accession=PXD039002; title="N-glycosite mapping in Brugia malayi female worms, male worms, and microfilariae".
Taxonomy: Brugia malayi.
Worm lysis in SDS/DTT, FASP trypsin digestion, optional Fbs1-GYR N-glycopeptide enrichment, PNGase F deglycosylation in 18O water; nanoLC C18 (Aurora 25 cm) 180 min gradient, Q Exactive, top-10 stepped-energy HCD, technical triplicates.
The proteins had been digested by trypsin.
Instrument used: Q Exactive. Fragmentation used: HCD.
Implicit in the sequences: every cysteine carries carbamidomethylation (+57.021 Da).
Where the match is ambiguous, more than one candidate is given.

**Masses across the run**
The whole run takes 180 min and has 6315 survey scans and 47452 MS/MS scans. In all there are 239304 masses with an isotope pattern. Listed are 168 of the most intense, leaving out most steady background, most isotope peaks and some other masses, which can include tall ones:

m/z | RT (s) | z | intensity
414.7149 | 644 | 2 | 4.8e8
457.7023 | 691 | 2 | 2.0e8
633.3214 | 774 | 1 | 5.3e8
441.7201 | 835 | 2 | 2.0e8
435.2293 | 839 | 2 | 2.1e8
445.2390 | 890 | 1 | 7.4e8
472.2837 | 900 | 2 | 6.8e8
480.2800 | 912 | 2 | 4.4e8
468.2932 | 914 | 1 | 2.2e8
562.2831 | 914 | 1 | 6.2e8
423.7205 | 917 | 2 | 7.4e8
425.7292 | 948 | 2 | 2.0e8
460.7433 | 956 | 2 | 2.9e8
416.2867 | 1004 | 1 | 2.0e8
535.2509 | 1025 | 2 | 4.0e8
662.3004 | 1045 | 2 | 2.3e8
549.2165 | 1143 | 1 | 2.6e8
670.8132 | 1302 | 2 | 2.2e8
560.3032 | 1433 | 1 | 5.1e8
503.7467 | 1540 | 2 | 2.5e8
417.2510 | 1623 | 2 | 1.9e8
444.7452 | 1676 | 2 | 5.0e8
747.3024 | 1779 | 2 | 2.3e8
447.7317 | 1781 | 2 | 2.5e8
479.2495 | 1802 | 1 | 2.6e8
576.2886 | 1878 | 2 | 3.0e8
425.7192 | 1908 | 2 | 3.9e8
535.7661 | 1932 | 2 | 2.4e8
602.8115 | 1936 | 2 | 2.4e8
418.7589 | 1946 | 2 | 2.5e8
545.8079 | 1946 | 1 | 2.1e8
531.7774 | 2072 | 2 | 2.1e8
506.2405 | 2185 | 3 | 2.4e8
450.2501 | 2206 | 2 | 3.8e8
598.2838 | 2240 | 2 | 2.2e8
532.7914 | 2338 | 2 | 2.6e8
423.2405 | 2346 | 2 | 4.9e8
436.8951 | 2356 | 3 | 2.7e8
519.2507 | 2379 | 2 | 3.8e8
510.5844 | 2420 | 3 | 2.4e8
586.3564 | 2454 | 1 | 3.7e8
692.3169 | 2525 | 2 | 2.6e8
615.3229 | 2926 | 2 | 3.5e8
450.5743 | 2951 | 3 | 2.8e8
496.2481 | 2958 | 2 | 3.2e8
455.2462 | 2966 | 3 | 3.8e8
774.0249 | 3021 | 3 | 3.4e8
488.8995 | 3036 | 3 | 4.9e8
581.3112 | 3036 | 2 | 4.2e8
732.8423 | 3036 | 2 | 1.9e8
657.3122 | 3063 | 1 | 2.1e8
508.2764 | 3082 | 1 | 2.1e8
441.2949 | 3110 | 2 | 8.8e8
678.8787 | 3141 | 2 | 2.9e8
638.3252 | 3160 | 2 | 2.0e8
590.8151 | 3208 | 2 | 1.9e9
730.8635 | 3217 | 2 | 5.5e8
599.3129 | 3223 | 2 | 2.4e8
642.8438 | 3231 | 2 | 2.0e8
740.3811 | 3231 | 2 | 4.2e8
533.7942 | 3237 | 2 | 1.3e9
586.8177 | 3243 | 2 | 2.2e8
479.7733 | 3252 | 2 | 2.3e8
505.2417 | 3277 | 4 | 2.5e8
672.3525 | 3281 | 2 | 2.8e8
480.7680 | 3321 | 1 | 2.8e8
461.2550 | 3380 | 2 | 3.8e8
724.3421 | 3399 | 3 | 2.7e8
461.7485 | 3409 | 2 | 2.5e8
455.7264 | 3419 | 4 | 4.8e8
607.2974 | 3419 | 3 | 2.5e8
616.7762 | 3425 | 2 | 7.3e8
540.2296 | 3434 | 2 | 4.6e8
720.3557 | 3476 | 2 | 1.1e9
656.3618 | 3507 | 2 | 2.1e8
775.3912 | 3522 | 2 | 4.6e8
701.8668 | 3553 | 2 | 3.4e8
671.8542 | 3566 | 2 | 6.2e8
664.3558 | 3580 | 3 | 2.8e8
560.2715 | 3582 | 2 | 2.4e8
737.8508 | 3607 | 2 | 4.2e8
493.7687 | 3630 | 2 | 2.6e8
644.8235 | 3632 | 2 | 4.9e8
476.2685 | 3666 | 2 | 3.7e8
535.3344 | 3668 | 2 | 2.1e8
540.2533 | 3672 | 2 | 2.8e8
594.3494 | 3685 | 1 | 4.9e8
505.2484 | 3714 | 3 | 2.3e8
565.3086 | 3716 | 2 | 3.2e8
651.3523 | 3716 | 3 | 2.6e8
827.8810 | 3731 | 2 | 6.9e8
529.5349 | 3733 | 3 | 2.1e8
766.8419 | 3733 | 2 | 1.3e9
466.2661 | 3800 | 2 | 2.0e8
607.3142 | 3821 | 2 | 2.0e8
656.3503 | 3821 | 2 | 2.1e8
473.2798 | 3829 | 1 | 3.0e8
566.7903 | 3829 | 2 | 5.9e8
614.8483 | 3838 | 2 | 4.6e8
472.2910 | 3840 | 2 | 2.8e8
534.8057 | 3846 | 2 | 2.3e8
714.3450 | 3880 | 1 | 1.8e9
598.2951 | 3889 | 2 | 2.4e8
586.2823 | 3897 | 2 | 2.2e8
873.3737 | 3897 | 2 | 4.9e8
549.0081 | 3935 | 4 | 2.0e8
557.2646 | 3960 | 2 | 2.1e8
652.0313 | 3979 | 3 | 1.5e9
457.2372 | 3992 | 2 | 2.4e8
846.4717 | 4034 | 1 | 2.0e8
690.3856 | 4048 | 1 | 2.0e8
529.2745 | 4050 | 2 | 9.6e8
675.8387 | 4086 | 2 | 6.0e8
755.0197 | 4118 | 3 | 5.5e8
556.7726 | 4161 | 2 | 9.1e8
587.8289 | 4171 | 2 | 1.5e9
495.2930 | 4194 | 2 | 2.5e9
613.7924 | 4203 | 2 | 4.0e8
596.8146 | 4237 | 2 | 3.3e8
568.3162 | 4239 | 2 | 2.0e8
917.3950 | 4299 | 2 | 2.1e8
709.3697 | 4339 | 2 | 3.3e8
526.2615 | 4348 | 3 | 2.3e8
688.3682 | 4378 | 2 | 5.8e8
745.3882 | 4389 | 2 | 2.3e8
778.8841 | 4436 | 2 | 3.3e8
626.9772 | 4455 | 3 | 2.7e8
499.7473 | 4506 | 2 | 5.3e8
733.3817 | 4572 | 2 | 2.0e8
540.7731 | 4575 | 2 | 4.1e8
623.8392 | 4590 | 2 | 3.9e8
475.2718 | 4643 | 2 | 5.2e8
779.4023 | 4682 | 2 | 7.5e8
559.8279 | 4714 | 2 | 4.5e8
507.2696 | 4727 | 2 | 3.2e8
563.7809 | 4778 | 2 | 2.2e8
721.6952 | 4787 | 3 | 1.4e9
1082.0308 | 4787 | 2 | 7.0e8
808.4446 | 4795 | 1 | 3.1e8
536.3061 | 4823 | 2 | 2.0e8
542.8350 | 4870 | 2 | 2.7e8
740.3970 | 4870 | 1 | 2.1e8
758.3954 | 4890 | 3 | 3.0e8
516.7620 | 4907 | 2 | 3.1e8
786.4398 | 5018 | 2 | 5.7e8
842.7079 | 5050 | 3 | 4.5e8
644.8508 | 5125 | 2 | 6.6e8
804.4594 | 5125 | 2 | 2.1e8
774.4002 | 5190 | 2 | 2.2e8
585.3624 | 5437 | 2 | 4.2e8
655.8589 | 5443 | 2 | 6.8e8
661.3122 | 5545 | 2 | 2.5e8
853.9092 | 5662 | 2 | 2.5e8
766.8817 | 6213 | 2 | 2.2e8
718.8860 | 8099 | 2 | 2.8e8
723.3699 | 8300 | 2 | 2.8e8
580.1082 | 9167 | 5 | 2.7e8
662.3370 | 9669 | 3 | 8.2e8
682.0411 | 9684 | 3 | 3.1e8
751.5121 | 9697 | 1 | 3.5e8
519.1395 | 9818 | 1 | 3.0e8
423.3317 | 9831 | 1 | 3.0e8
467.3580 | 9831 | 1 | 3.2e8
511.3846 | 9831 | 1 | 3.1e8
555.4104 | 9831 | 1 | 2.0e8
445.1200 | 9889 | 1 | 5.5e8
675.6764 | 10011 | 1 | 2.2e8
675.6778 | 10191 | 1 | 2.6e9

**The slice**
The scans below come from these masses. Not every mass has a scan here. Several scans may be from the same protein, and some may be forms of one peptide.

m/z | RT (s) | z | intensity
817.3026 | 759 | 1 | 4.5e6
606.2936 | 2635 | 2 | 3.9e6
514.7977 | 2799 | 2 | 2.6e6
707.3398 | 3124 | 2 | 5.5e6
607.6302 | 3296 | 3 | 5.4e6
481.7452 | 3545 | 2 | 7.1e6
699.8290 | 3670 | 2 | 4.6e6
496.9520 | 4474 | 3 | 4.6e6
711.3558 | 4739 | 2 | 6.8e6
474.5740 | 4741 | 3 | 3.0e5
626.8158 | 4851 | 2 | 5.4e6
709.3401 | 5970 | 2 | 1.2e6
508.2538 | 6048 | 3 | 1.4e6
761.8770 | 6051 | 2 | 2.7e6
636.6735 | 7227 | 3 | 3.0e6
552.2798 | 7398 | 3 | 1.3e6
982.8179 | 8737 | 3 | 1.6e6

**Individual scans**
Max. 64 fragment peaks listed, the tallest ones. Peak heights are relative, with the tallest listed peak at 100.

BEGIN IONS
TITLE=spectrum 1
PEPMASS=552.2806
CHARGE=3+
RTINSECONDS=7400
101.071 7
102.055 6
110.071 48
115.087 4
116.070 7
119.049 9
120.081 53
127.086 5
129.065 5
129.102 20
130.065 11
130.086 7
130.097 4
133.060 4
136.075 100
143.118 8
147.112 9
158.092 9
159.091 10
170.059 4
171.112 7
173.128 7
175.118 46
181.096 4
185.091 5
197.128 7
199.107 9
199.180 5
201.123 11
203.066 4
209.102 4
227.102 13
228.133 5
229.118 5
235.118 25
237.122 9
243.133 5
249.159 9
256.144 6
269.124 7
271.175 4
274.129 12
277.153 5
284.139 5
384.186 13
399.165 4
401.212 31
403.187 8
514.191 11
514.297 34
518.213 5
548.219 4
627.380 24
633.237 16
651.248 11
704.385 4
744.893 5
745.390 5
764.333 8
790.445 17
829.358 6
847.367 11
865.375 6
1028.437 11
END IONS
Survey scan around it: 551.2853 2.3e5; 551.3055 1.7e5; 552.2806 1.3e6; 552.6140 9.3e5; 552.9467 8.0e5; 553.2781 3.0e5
Best candidate: HPWDDITYILPER
Confidence: 99%
Assigned peaks:
102.055,imm E
110.071,imm H
136.075,imm Y
158.092,y1-NH3
159.091,imm W
175.118,y1
199.107,internal PE-CO
201.123,internal DI-CO
227.102,internal PE
229.118,internal DI
235.118,b2
249.159,internal YI-CO
256.144,internal PW-CO
277.153,internal YI
284.139,internal PW
384.186,y3-NH3
399.165,internal PWD
401.212,y3
403.187,b3-H2O
514.191,internal PWDD
514.297,y4
518.213,b4-H2O
627.380,y5
633.237,b5-H2O
651.248,b5
764.333,b6
790.445,y6
847.367,b7-H2O
865.375,b7
1028.437,b8

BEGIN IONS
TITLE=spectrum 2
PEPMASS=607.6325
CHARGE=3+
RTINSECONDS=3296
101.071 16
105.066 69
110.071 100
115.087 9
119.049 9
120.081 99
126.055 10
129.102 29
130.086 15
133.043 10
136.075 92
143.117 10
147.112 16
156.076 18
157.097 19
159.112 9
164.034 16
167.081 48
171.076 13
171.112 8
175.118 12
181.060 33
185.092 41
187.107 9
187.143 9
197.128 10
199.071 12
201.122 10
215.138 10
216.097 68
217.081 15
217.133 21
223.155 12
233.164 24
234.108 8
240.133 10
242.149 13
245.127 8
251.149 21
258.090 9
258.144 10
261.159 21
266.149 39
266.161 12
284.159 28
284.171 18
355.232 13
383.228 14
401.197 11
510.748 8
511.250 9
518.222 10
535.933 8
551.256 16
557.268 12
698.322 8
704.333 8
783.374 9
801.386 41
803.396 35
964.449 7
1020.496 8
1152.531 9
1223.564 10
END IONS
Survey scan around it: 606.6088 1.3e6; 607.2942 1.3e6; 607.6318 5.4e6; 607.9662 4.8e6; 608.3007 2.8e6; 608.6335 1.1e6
Best candidate: SQPSVVASTYPFTGDHK
Confidence: 99%
Assigned peaks:
101.071,imm Q
110.071,imm H
120.081,imm F
129.102,y1-H2O
130.086,y1-NH3
136.075,imm Y
143.117,internal VA-CO
147.112,y1
157.097,internal PS-CO
159.112,internal SV-CO
167.081,internal PS-H2O
171.112,internal VA
185.092,internal PS
187.107,internal SV
199.071,b2-NH3
216.097,b2
217.133,internal PF-CO
240.133,internal VAS-H2O
245.127,internal PF
258.144,internal VAS
266.149,internal PSV-H2O
266.161,y2-H2O
284.159,internal PSV
284.171,y2
383.228,internal PSVV
401.197,y7²⁺
518.222,internal PFTGD
535.933,y15³⁺
557.268,y5
704.333,y6
783.374,y7-H2O
801.386,y7
803.396,y15²⁺
964.449,y8
1020.496,b10
1152.531,y10
1223.564,y11

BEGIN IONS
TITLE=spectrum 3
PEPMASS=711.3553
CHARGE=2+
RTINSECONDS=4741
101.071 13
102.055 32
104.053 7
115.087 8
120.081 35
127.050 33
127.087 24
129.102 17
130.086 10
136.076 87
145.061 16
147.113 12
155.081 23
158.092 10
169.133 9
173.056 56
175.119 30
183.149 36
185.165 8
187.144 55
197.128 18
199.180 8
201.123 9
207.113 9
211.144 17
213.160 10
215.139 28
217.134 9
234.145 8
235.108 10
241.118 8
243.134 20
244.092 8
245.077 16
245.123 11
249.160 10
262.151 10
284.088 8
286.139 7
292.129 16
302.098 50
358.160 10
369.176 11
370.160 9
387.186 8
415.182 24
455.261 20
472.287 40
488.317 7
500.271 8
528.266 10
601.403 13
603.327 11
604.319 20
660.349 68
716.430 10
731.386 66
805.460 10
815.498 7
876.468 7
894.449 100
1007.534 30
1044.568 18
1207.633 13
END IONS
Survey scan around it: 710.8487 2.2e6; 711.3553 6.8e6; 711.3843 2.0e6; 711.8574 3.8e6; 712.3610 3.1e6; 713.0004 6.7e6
Best candidate: GDELLYAGMPISR
Confidence: 99%
Assigned peaks:
102.055,imm E
104.053,imm M
136.076,imm Y
145.061,a2
158.092,y1-NH3
173.056,b2
175.119,y1
183.149,internal PI-CO
201.123,internal IS
207.113,internal YA-CO
211.144,internal PI
215.139,internal EL-CO
235.108,internal YA
243.134,internal EL
245.077,internal DE
245.123,y2-NH3
262.151,y2
284.088,b3-H2O
292.129,internal YAG
302.098,b3
358.160,internal DEL
387.186,a4
415.182,b4
455.261,y4-NH3
472.287,y4
500.271,a5
528.266,b5
603.327,y5
660.349,y6
731.386,y7
894.449,y8
1007.534,y9

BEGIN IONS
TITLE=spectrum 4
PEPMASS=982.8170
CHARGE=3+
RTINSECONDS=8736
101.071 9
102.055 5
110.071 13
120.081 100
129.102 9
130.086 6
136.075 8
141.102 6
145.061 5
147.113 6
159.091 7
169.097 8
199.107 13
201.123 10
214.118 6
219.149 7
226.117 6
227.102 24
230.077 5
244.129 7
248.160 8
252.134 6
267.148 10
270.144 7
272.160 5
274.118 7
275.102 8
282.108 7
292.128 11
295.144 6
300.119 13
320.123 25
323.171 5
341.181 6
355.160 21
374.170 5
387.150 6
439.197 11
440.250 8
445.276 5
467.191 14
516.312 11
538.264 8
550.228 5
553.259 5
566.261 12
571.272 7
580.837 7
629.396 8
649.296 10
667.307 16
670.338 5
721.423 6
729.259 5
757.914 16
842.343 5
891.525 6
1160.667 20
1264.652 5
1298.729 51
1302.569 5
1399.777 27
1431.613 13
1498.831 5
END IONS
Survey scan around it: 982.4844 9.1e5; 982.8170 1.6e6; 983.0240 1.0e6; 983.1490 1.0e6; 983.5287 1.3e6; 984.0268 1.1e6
Best candidate: TDNTCHIFAELEPEQPATAVVNFITK as its M+1 isotope
Confidence: 90%
Assigned peaks:
101.071,imm Q
102.055,imm E
110.071,imm H
120.081,imm F
129.102,y1-H2O
130.086,y1-NH3
147.113,y1
226.117,internal ATA-H2O
244.129,internal ATA
248.160,y2
252.134,internal PAT-H2O
270.144,internal PAT
272.160,internal TAV
341.181,internal PATA
355.160,internal PEQ
440.250,internal PATAV
580.837,y11²⁺
721.423,y6
729.259,b6
757.914,y14²⁺
842.343,b7
891.525,y8
1160.667,y11
1302.569,b11
1431.613,b12

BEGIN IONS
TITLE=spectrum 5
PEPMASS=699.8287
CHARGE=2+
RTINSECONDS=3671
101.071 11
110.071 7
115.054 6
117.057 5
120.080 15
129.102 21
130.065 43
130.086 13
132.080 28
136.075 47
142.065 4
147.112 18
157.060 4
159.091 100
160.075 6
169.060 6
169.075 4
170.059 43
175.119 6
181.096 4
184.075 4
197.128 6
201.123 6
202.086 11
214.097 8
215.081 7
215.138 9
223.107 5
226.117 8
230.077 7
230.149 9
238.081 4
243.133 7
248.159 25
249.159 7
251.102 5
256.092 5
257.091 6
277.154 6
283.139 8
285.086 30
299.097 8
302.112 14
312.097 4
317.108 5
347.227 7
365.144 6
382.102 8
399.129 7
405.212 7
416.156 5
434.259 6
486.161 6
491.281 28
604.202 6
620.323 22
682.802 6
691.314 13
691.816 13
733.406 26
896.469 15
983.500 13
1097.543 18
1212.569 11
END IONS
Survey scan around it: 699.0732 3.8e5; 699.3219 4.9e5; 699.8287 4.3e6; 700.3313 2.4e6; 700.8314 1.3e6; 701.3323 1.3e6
Best candidate: WDNSYLEGSVTK
Confidence: 99%
Assigned peaks:
129.102,y1-H2O
130.086,y1-NH3
136.075,imm Y
147.112,y1
159.091,imm W
201.123,internal VT
215.138,internal LE-CO
223.107,internal SY-CO
230.077,internal DN
230.149,y2-H2O
243.133,internal LE
248.159,y2
249.159,internal YL-CO
251.102,internal SY
277.154,internal YL
299.097,internal DNS-H2O
302.112,b2
317.108,internal DNS
347.227,y3
365.144,internal NSY
399.129,b3-NH3
416.156,b3
434.259,y4
486.161,b4-NH3
491.281,y5
620.323,y6
691.314,p-NH3²⁺
691.816,p-NH3²⁺ iso1
733.406,y7
896.469,y8
983.500,y9
1097.543,y10
1212.569,y11

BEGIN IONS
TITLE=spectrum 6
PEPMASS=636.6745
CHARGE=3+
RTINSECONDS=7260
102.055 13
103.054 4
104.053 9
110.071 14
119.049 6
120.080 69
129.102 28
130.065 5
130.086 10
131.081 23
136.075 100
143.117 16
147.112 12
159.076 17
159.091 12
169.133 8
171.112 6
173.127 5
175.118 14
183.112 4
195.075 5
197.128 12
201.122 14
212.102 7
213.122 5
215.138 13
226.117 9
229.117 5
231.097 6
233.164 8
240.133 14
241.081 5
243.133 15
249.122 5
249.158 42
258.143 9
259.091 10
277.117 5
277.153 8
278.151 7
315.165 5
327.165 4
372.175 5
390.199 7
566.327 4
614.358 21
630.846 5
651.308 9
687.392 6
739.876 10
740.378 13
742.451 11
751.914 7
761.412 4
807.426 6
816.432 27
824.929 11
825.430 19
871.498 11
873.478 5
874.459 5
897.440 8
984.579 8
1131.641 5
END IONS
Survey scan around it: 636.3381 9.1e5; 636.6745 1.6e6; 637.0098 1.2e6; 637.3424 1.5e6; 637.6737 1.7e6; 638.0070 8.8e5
Best candidate: YLEELEFIEKPQTLR
Confidence: 99%
Assigned peaks:
102.055,imm E
120.080,imm F
136.075,imm Y
175.118,y1
197.128,internal TL-H2O
215.138,internal TL
226.117,internal PQ
231.097,internal EE-CO
240.133,internal EK-H2O
241.081,internal EE-H2O
243.133,internal LE
249.122,internal EF-CO
249.158,a2
258.143,internal EK
259.091,internal EE
277.117,internal EF
277.153,b2
327.165,internal PQT
372.175,internal LEE
390.199,internal LEF
566.327,y9²⁺
614.358,y5
630.846,y10²⁺
687.392,y11²⁺
742.451,y6
751.914,y12²⁺
807.426,y13-H2O²⁺
816.432,y13²⁺
871.498,y7
984.579,y8
1131.641,y9

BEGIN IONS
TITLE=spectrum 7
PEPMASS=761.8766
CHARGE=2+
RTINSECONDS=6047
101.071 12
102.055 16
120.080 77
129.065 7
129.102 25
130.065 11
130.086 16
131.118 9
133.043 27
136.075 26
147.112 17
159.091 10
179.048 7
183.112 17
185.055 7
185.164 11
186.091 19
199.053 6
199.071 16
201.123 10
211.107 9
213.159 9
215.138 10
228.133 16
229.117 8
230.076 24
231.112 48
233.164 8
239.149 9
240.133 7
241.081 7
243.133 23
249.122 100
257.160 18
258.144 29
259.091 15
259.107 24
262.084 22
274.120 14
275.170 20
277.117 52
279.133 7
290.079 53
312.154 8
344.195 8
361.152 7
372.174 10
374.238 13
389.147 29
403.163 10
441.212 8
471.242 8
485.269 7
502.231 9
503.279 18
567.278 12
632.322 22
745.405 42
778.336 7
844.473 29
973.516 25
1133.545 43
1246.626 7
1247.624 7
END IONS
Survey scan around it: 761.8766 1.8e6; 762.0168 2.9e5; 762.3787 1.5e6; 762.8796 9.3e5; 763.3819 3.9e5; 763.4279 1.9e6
Best candidate: EFICEVLEEVQK
Confidence: 99%
Assigned peaks:
101.071,imm Q
102.055,a1
120.080,imm F
129.102,y1-H2O
130.086,y1-NH3
133.043,imm C(cam)
147.112,y1
185.164,internal VL-CO
201.123,internal EV-CO
211.107,internal EV-H2O
213.159,internal VL
215.138,internal LE-CO
228.133,internal VQ
229.117,internal EV
241.081,internal EE-H2O
243.133,internal LE
249.122,a2
257.160,y2-H2O
258.144,y2-NH3
259.091,internal EE
259.107,b2-H2O
262.084,internal CE-CO
274.120,internal IC
275.170,y2
277.117,b2
290.079,internal CE
372.174,internal LEE
374.238,y3
389.147,internal CEV
403.163,internal ICE
471.242,internal EVLE
485.269,y4-H2O
502.231,internal ICEV
503.279,y4
567.278,y9²⁺
632.322,y5
745.405,y6
778.336,b6
844.473,y7
973.516,y8
1133.545,y9
1246.626,y10
1247.624,y10 iso1

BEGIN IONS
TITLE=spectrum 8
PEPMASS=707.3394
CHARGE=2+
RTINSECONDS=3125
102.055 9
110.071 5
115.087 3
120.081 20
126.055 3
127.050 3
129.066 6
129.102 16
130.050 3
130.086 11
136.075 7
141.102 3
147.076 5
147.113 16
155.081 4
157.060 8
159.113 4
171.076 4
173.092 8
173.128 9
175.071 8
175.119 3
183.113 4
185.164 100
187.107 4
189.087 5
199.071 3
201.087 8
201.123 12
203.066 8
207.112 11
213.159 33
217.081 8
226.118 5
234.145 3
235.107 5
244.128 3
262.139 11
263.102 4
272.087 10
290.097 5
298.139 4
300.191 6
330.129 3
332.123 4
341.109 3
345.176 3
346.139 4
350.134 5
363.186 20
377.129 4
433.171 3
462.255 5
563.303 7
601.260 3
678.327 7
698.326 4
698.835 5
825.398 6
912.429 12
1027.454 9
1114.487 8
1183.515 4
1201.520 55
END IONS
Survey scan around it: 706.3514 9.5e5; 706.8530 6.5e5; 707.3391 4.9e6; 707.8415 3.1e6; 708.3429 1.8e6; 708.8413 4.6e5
Best candidate: LVSSDSFDTVTDK
Confidence: 99%
Assigned peaks:
120.081,imm F
129.102,y1-H2O
130.086,y1-NH3
147.076,internal SS-CO
147.113,y1
157.060,internal SS-H2O
159.113,internal VS-CO
173.128,internal TV-CO
175.071,internal SS
183.113,internal TV-H2O
185.164,a2
187.107,internal VS
189.087,internal DT-CO
199.071,internal DT-H2O
201.123,internal TV
203.066,internal SD
207.112,internal SF-CO
213.159,b2
217.081,internal DT
235.107,internal SF
244.128,y2-H2O
262.139,y2
263.102,internal FD
272.087,internal SSD-H2O
290.097,internal SSD
300.191,b3
332.123,internal DSF-H2O
345.176,y3-H2O
350.134,internal DSF
363.186,y3
377.129,internal SSDS
462.255,y4
563.303,y5
601.260,y11²⁺
678.327,y6
825.398,y7
912.429,y8
1027.454,y9
1114.487,y10
1183.515,y11-H2O
1201.520,y11

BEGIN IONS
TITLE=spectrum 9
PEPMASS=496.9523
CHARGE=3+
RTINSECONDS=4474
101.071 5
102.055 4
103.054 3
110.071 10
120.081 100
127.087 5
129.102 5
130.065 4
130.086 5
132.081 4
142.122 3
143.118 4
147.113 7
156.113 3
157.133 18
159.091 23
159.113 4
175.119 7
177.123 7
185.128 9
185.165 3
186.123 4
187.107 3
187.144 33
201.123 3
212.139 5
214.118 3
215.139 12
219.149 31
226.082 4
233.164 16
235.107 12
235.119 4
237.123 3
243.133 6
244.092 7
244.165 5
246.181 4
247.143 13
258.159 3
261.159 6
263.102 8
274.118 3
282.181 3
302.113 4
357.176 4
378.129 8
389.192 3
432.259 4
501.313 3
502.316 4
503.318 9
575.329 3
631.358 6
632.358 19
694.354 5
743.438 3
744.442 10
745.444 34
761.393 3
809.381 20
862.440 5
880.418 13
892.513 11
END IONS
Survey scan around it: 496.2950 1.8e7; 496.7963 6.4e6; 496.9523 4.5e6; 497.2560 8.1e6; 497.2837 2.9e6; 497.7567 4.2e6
Best candidate: TILSVLTEGPPHPK
Confidence: 99%
Assigned peaks:
102.055,imm E
110.071,imm H
129.102,y1-H2O
130.086,y1-NH3
147.113,y1
187.144,a2
215.139,b2
244.165,y2
575.329,y5
761.393,y7
862.440,y8
Likely also present: LADFDWVK, charge 2, m/z 497.26; its peaks: b2 185.128, y2 246.181, y3 432.259, y5 694.354, y6 809.381, y7 880.418

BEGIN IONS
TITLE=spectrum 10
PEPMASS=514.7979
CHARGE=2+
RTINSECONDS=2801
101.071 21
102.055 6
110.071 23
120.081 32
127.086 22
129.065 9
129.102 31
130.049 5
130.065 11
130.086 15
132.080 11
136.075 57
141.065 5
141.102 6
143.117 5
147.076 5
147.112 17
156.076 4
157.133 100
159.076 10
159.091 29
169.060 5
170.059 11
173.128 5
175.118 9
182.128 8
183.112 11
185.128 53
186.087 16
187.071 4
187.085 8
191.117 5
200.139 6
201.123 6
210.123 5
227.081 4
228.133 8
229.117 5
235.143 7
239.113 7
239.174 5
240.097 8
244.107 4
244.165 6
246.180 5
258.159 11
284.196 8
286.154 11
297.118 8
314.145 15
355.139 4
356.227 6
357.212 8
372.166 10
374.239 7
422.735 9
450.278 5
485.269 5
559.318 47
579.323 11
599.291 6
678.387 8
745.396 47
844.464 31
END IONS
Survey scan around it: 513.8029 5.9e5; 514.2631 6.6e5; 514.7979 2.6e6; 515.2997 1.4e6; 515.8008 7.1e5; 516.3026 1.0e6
Best candidate: AIVWGQQVK
Confidence: 99%
Assigned peaks:
101.071,imm Q
129.102,y1-H2O
130.086,y1-NH3
147.112,y1
157.133,a2
159.091,imm W
185.128,b2
186.087,internal GQ
200.139,internal QV-CO
228.133,internal QV
244.107,internal WG
246.180,y2
258.159,internal VW-CO
284.196,b3
286.154,internal VW
314.145,internal GQQ
356.227,y3-H2O
357.212,y3-NH3
372.166,internal WGQ
374.239,y3
422.735,y7²⁺
485.269,y4-NH3
559.318,y5
745.396,y6
844.464,y7

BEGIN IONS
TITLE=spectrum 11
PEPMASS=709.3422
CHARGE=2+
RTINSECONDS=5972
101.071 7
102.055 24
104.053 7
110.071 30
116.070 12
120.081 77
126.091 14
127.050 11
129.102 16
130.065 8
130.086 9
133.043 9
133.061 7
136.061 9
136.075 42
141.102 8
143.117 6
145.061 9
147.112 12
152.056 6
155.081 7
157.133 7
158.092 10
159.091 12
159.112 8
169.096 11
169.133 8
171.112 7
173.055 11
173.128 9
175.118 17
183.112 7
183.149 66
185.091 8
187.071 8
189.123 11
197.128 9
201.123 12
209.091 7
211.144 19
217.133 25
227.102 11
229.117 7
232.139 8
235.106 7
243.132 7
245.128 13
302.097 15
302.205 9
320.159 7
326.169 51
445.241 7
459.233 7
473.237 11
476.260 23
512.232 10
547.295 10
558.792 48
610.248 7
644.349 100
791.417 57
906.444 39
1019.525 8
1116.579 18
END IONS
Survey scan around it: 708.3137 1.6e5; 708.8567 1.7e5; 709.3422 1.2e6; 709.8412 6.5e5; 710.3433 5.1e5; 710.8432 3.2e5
Best candidate: N(+0.98)GEPIDFPAPFGR
Confidence: 98%
Assigned peaks:
102.055,imm E
120.081,imm F
141.102,internal PA-CO
145.061,a2
158.092,y1-NH3
169.096,internal PA
173.055,b2
175.118,y1
183.149,internal PI-CO
187.071,internal GE
201.123,internal ID-CO
209.091,internal EP-H2O
211.144,internal PI
217.133,internal FP-CO
227.102,internal EP
229.117,internal ID
232.139,y2
245.128,internal FP
302.097,b3
326.169,internal PID
459.233,y4-NH3
473.237,internal PIDF
476.260,y4
512.232,b5
547.295,y5
558.792,y10²⁺
644.349,y6
791.417,y7
906.444,y8
1019.525,y9
1116.579,y10

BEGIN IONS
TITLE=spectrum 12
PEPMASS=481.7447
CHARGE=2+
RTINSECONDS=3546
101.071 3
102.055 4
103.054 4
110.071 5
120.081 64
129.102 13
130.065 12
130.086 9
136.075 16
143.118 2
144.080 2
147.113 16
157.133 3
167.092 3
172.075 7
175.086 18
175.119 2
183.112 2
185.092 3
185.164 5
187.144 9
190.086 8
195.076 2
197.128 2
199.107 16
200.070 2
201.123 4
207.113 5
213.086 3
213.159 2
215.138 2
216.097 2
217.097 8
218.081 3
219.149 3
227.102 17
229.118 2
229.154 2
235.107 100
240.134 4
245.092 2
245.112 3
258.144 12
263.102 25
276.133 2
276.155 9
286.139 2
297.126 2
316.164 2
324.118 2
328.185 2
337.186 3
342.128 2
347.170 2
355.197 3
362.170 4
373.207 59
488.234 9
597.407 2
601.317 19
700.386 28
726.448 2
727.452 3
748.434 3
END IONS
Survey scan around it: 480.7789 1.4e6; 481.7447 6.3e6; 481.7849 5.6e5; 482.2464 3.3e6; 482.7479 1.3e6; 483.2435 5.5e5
Best candidate: DFVLDPEK
Confidence: 99%
Assigned peaks:
102.055,imm E
120.081,imm F
129.102,y1-H2O
130.086,y1-NH3
147.113,y1
185.092,internal DP-CO
185.164,internal VL-CO
199.107,internal PE-CO
201.123,internal LD-CO
213.086,internal DP
213.159,internal VL
227.102,internal PE
229.118,internal LD
235.107,a2
245.092,b2-H2O
258.144,y2-H2O
263.102,b2
276.155,y2
324.118,internal DPE-H2O
328.185,internal VLD
342.128,internal DPE
355.197,y3-H2O
362.170,b3
373.207,y3
488.234,y4
601.317,y5
700.386,y6

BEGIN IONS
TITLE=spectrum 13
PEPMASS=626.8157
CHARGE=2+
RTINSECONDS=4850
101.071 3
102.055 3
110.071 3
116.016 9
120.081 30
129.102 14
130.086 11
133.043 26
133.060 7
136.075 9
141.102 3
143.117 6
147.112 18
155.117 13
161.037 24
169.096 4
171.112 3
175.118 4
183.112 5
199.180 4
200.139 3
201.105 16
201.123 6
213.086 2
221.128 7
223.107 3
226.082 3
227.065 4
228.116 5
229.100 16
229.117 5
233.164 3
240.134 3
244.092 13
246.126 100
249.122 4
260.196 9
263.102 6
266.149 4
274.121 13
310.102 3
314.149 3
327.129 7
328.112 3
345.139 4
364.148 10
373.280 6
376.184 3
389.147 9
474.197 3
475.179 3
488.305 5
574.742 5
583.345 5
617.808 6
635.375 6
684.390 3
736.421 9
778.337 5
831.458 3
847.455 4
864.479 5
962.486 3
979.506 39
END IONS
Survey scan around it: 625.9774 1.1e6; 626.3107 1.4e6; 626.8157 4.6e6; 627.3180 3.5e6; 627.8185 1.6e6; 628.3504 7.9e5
Best candidate: CIDQTFDLLK
Confidence: 99%
Assigned peaks:
101.071,imm Q
120.081,imm F
129.102,y1-H2O
130.086,y1-NH3
133.043,a1
147.112,y1
201.123,internal ID-CO
221.128,internal TF-CO
229.117,internal ID
244.092,internal DQ
246.126,a2
249.122,internal TF
260.196,y2
263.102,internal FD
274.121,b2
327.129,internal DQT-H2O
345.139,internal DQT
364.148,internal TFD
373.280,y3
376.184,internal FDL
389.147,b3
488.305,y4
617.808,p-H2O²⁺
635.375,y5
736.421,y6
847.455,y7-NH3
864.479,y7
962.486,y8-NH3
979.506,y8

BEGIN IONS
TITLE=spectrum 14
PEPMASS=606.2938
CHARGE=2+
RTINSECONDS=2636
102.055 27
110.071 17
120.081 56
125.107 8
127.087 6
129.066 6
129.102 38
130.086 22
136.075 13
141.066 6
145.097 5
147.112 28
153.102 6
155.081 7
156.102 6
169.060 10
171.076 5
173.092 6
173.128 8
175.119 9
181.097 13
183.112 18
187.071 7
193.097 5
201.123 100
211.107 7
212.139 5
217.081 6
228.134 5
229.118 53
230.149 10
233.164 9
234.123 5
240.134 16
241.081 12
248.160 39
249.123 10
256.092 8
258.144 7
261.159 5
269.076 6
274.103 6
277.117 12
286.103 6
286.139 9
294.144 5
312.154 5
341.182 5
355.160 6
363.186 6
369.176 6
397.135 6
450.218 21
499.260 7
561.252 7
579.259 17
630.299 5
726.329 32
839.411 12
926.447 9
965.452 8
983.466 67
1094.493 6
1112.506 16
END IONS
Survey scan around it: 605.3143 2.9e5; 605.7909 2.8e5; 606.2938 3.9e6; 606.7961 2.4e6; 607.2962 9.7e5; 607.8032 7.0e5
Best candidate: VEGSLFESDTK
Confidence: 99%
Assigned peaks:
102.055,imm E
120.081,imm F
129.102,y1-H2O
130.086,y1-NH3
147.112,y1
169.060,internal EG-H2O
187.071,internal EG
201.123,a2
211.107,b2-H2O
217.081,internal ES
229.118,b2
230.149,y2-H2O
233.164,internal LF-CO
248.160,y2
249.123,internal FE-CO
256.092,internal EGS-H2O
258.144,a3
261.159,internal LF
274.103,internal EGS
277.117,internal FE
286.139,b3
355.160,b4-H2O
363.186,y3
450.218,y4
561.252,y5-H2O
579.259,y5
726.329,y6
839.411,y7
926.447,y8
965.452,y9-H2O
983.466,y9
1094.493,y10-H2O
1112.506,y10

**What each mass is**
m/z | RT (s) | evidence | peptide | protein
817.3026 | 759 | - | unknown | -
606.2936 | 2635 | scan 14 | VEGSLFESDTK | ATP-citrate synthase (A0A0J9Y927)
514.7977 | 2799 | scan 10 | AIVWGQQVK | ATP-citrate synthase (A0A0J9Y927)
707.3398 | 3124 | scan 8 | LVSSDSFDTVTDK | ATP-citrate synthase (A0A0J9Y927)
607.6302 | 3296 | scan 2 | SQPSVVASTYPFTGDHK | ATP-citrate synthase (A0A0J9Y927)
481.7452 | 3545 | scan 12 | DFVLDPEK | ATP-citrate synthase (A0A0J9Y927)
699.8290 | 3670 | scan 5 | WDNSYLEGSVTK | Bma-tns-1
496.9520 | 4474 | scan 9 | TILSVLTEGPPHPK | ATP-citrate synthase (A0A0J9Y927)
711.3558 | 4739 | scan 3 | GDELLYAGMPISR | ATP-citrate synthase (A0A0J9Y927)
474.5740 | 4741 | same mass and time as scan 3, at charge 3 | GDELLYAGMPISR | ATP-citrate synthase (A0A0J9Y927)
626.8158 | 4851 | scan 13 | CIDQTFDLLK | Bma-tns-1
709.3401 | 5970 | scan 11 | N(+0.98)GEPIDFPAPFGR | ATP-citrate synthase (A0A0J9Y927)
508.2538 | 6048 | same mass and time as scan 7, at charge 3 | EFICEVLEEVQK | bma-yars-1
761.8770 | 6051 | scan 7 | EFICEVLEEVQK | bma-yars-1
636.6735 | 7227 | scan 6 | YLEELEFIEKPQTLR | ATP-citrate synthase (A0A0J9Y927)
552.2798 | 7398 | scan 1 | HPWDDITYILPER | ATP-citrate synthase (A0A0J9Y927)
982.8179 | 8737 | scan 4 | TDNTCHIFAELEPEQPATAVVNFITK as its M+1 isotope | Bma-tns-1

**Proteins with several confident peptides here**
- Scans 1, 2, 3, 6, 8, 9, 10, 11, 12 and 14: 10 peptides of ATP-citrate synthase (Bm1778, A0A0J9Y927). These scans cover residues 18-45, 240-252, 330-343, 493-512, 527-543, 854-866, 997-1004 and 1094-1106 of its 1114 residues.
- Scans 4, 5 and 13: 3 peptides of Tensin, putative (Bma-tns-1, A0A4E9FJH6). These scans cover residues 1329-1338, 1388-1399 and 1418-1443 of its 1449 residues.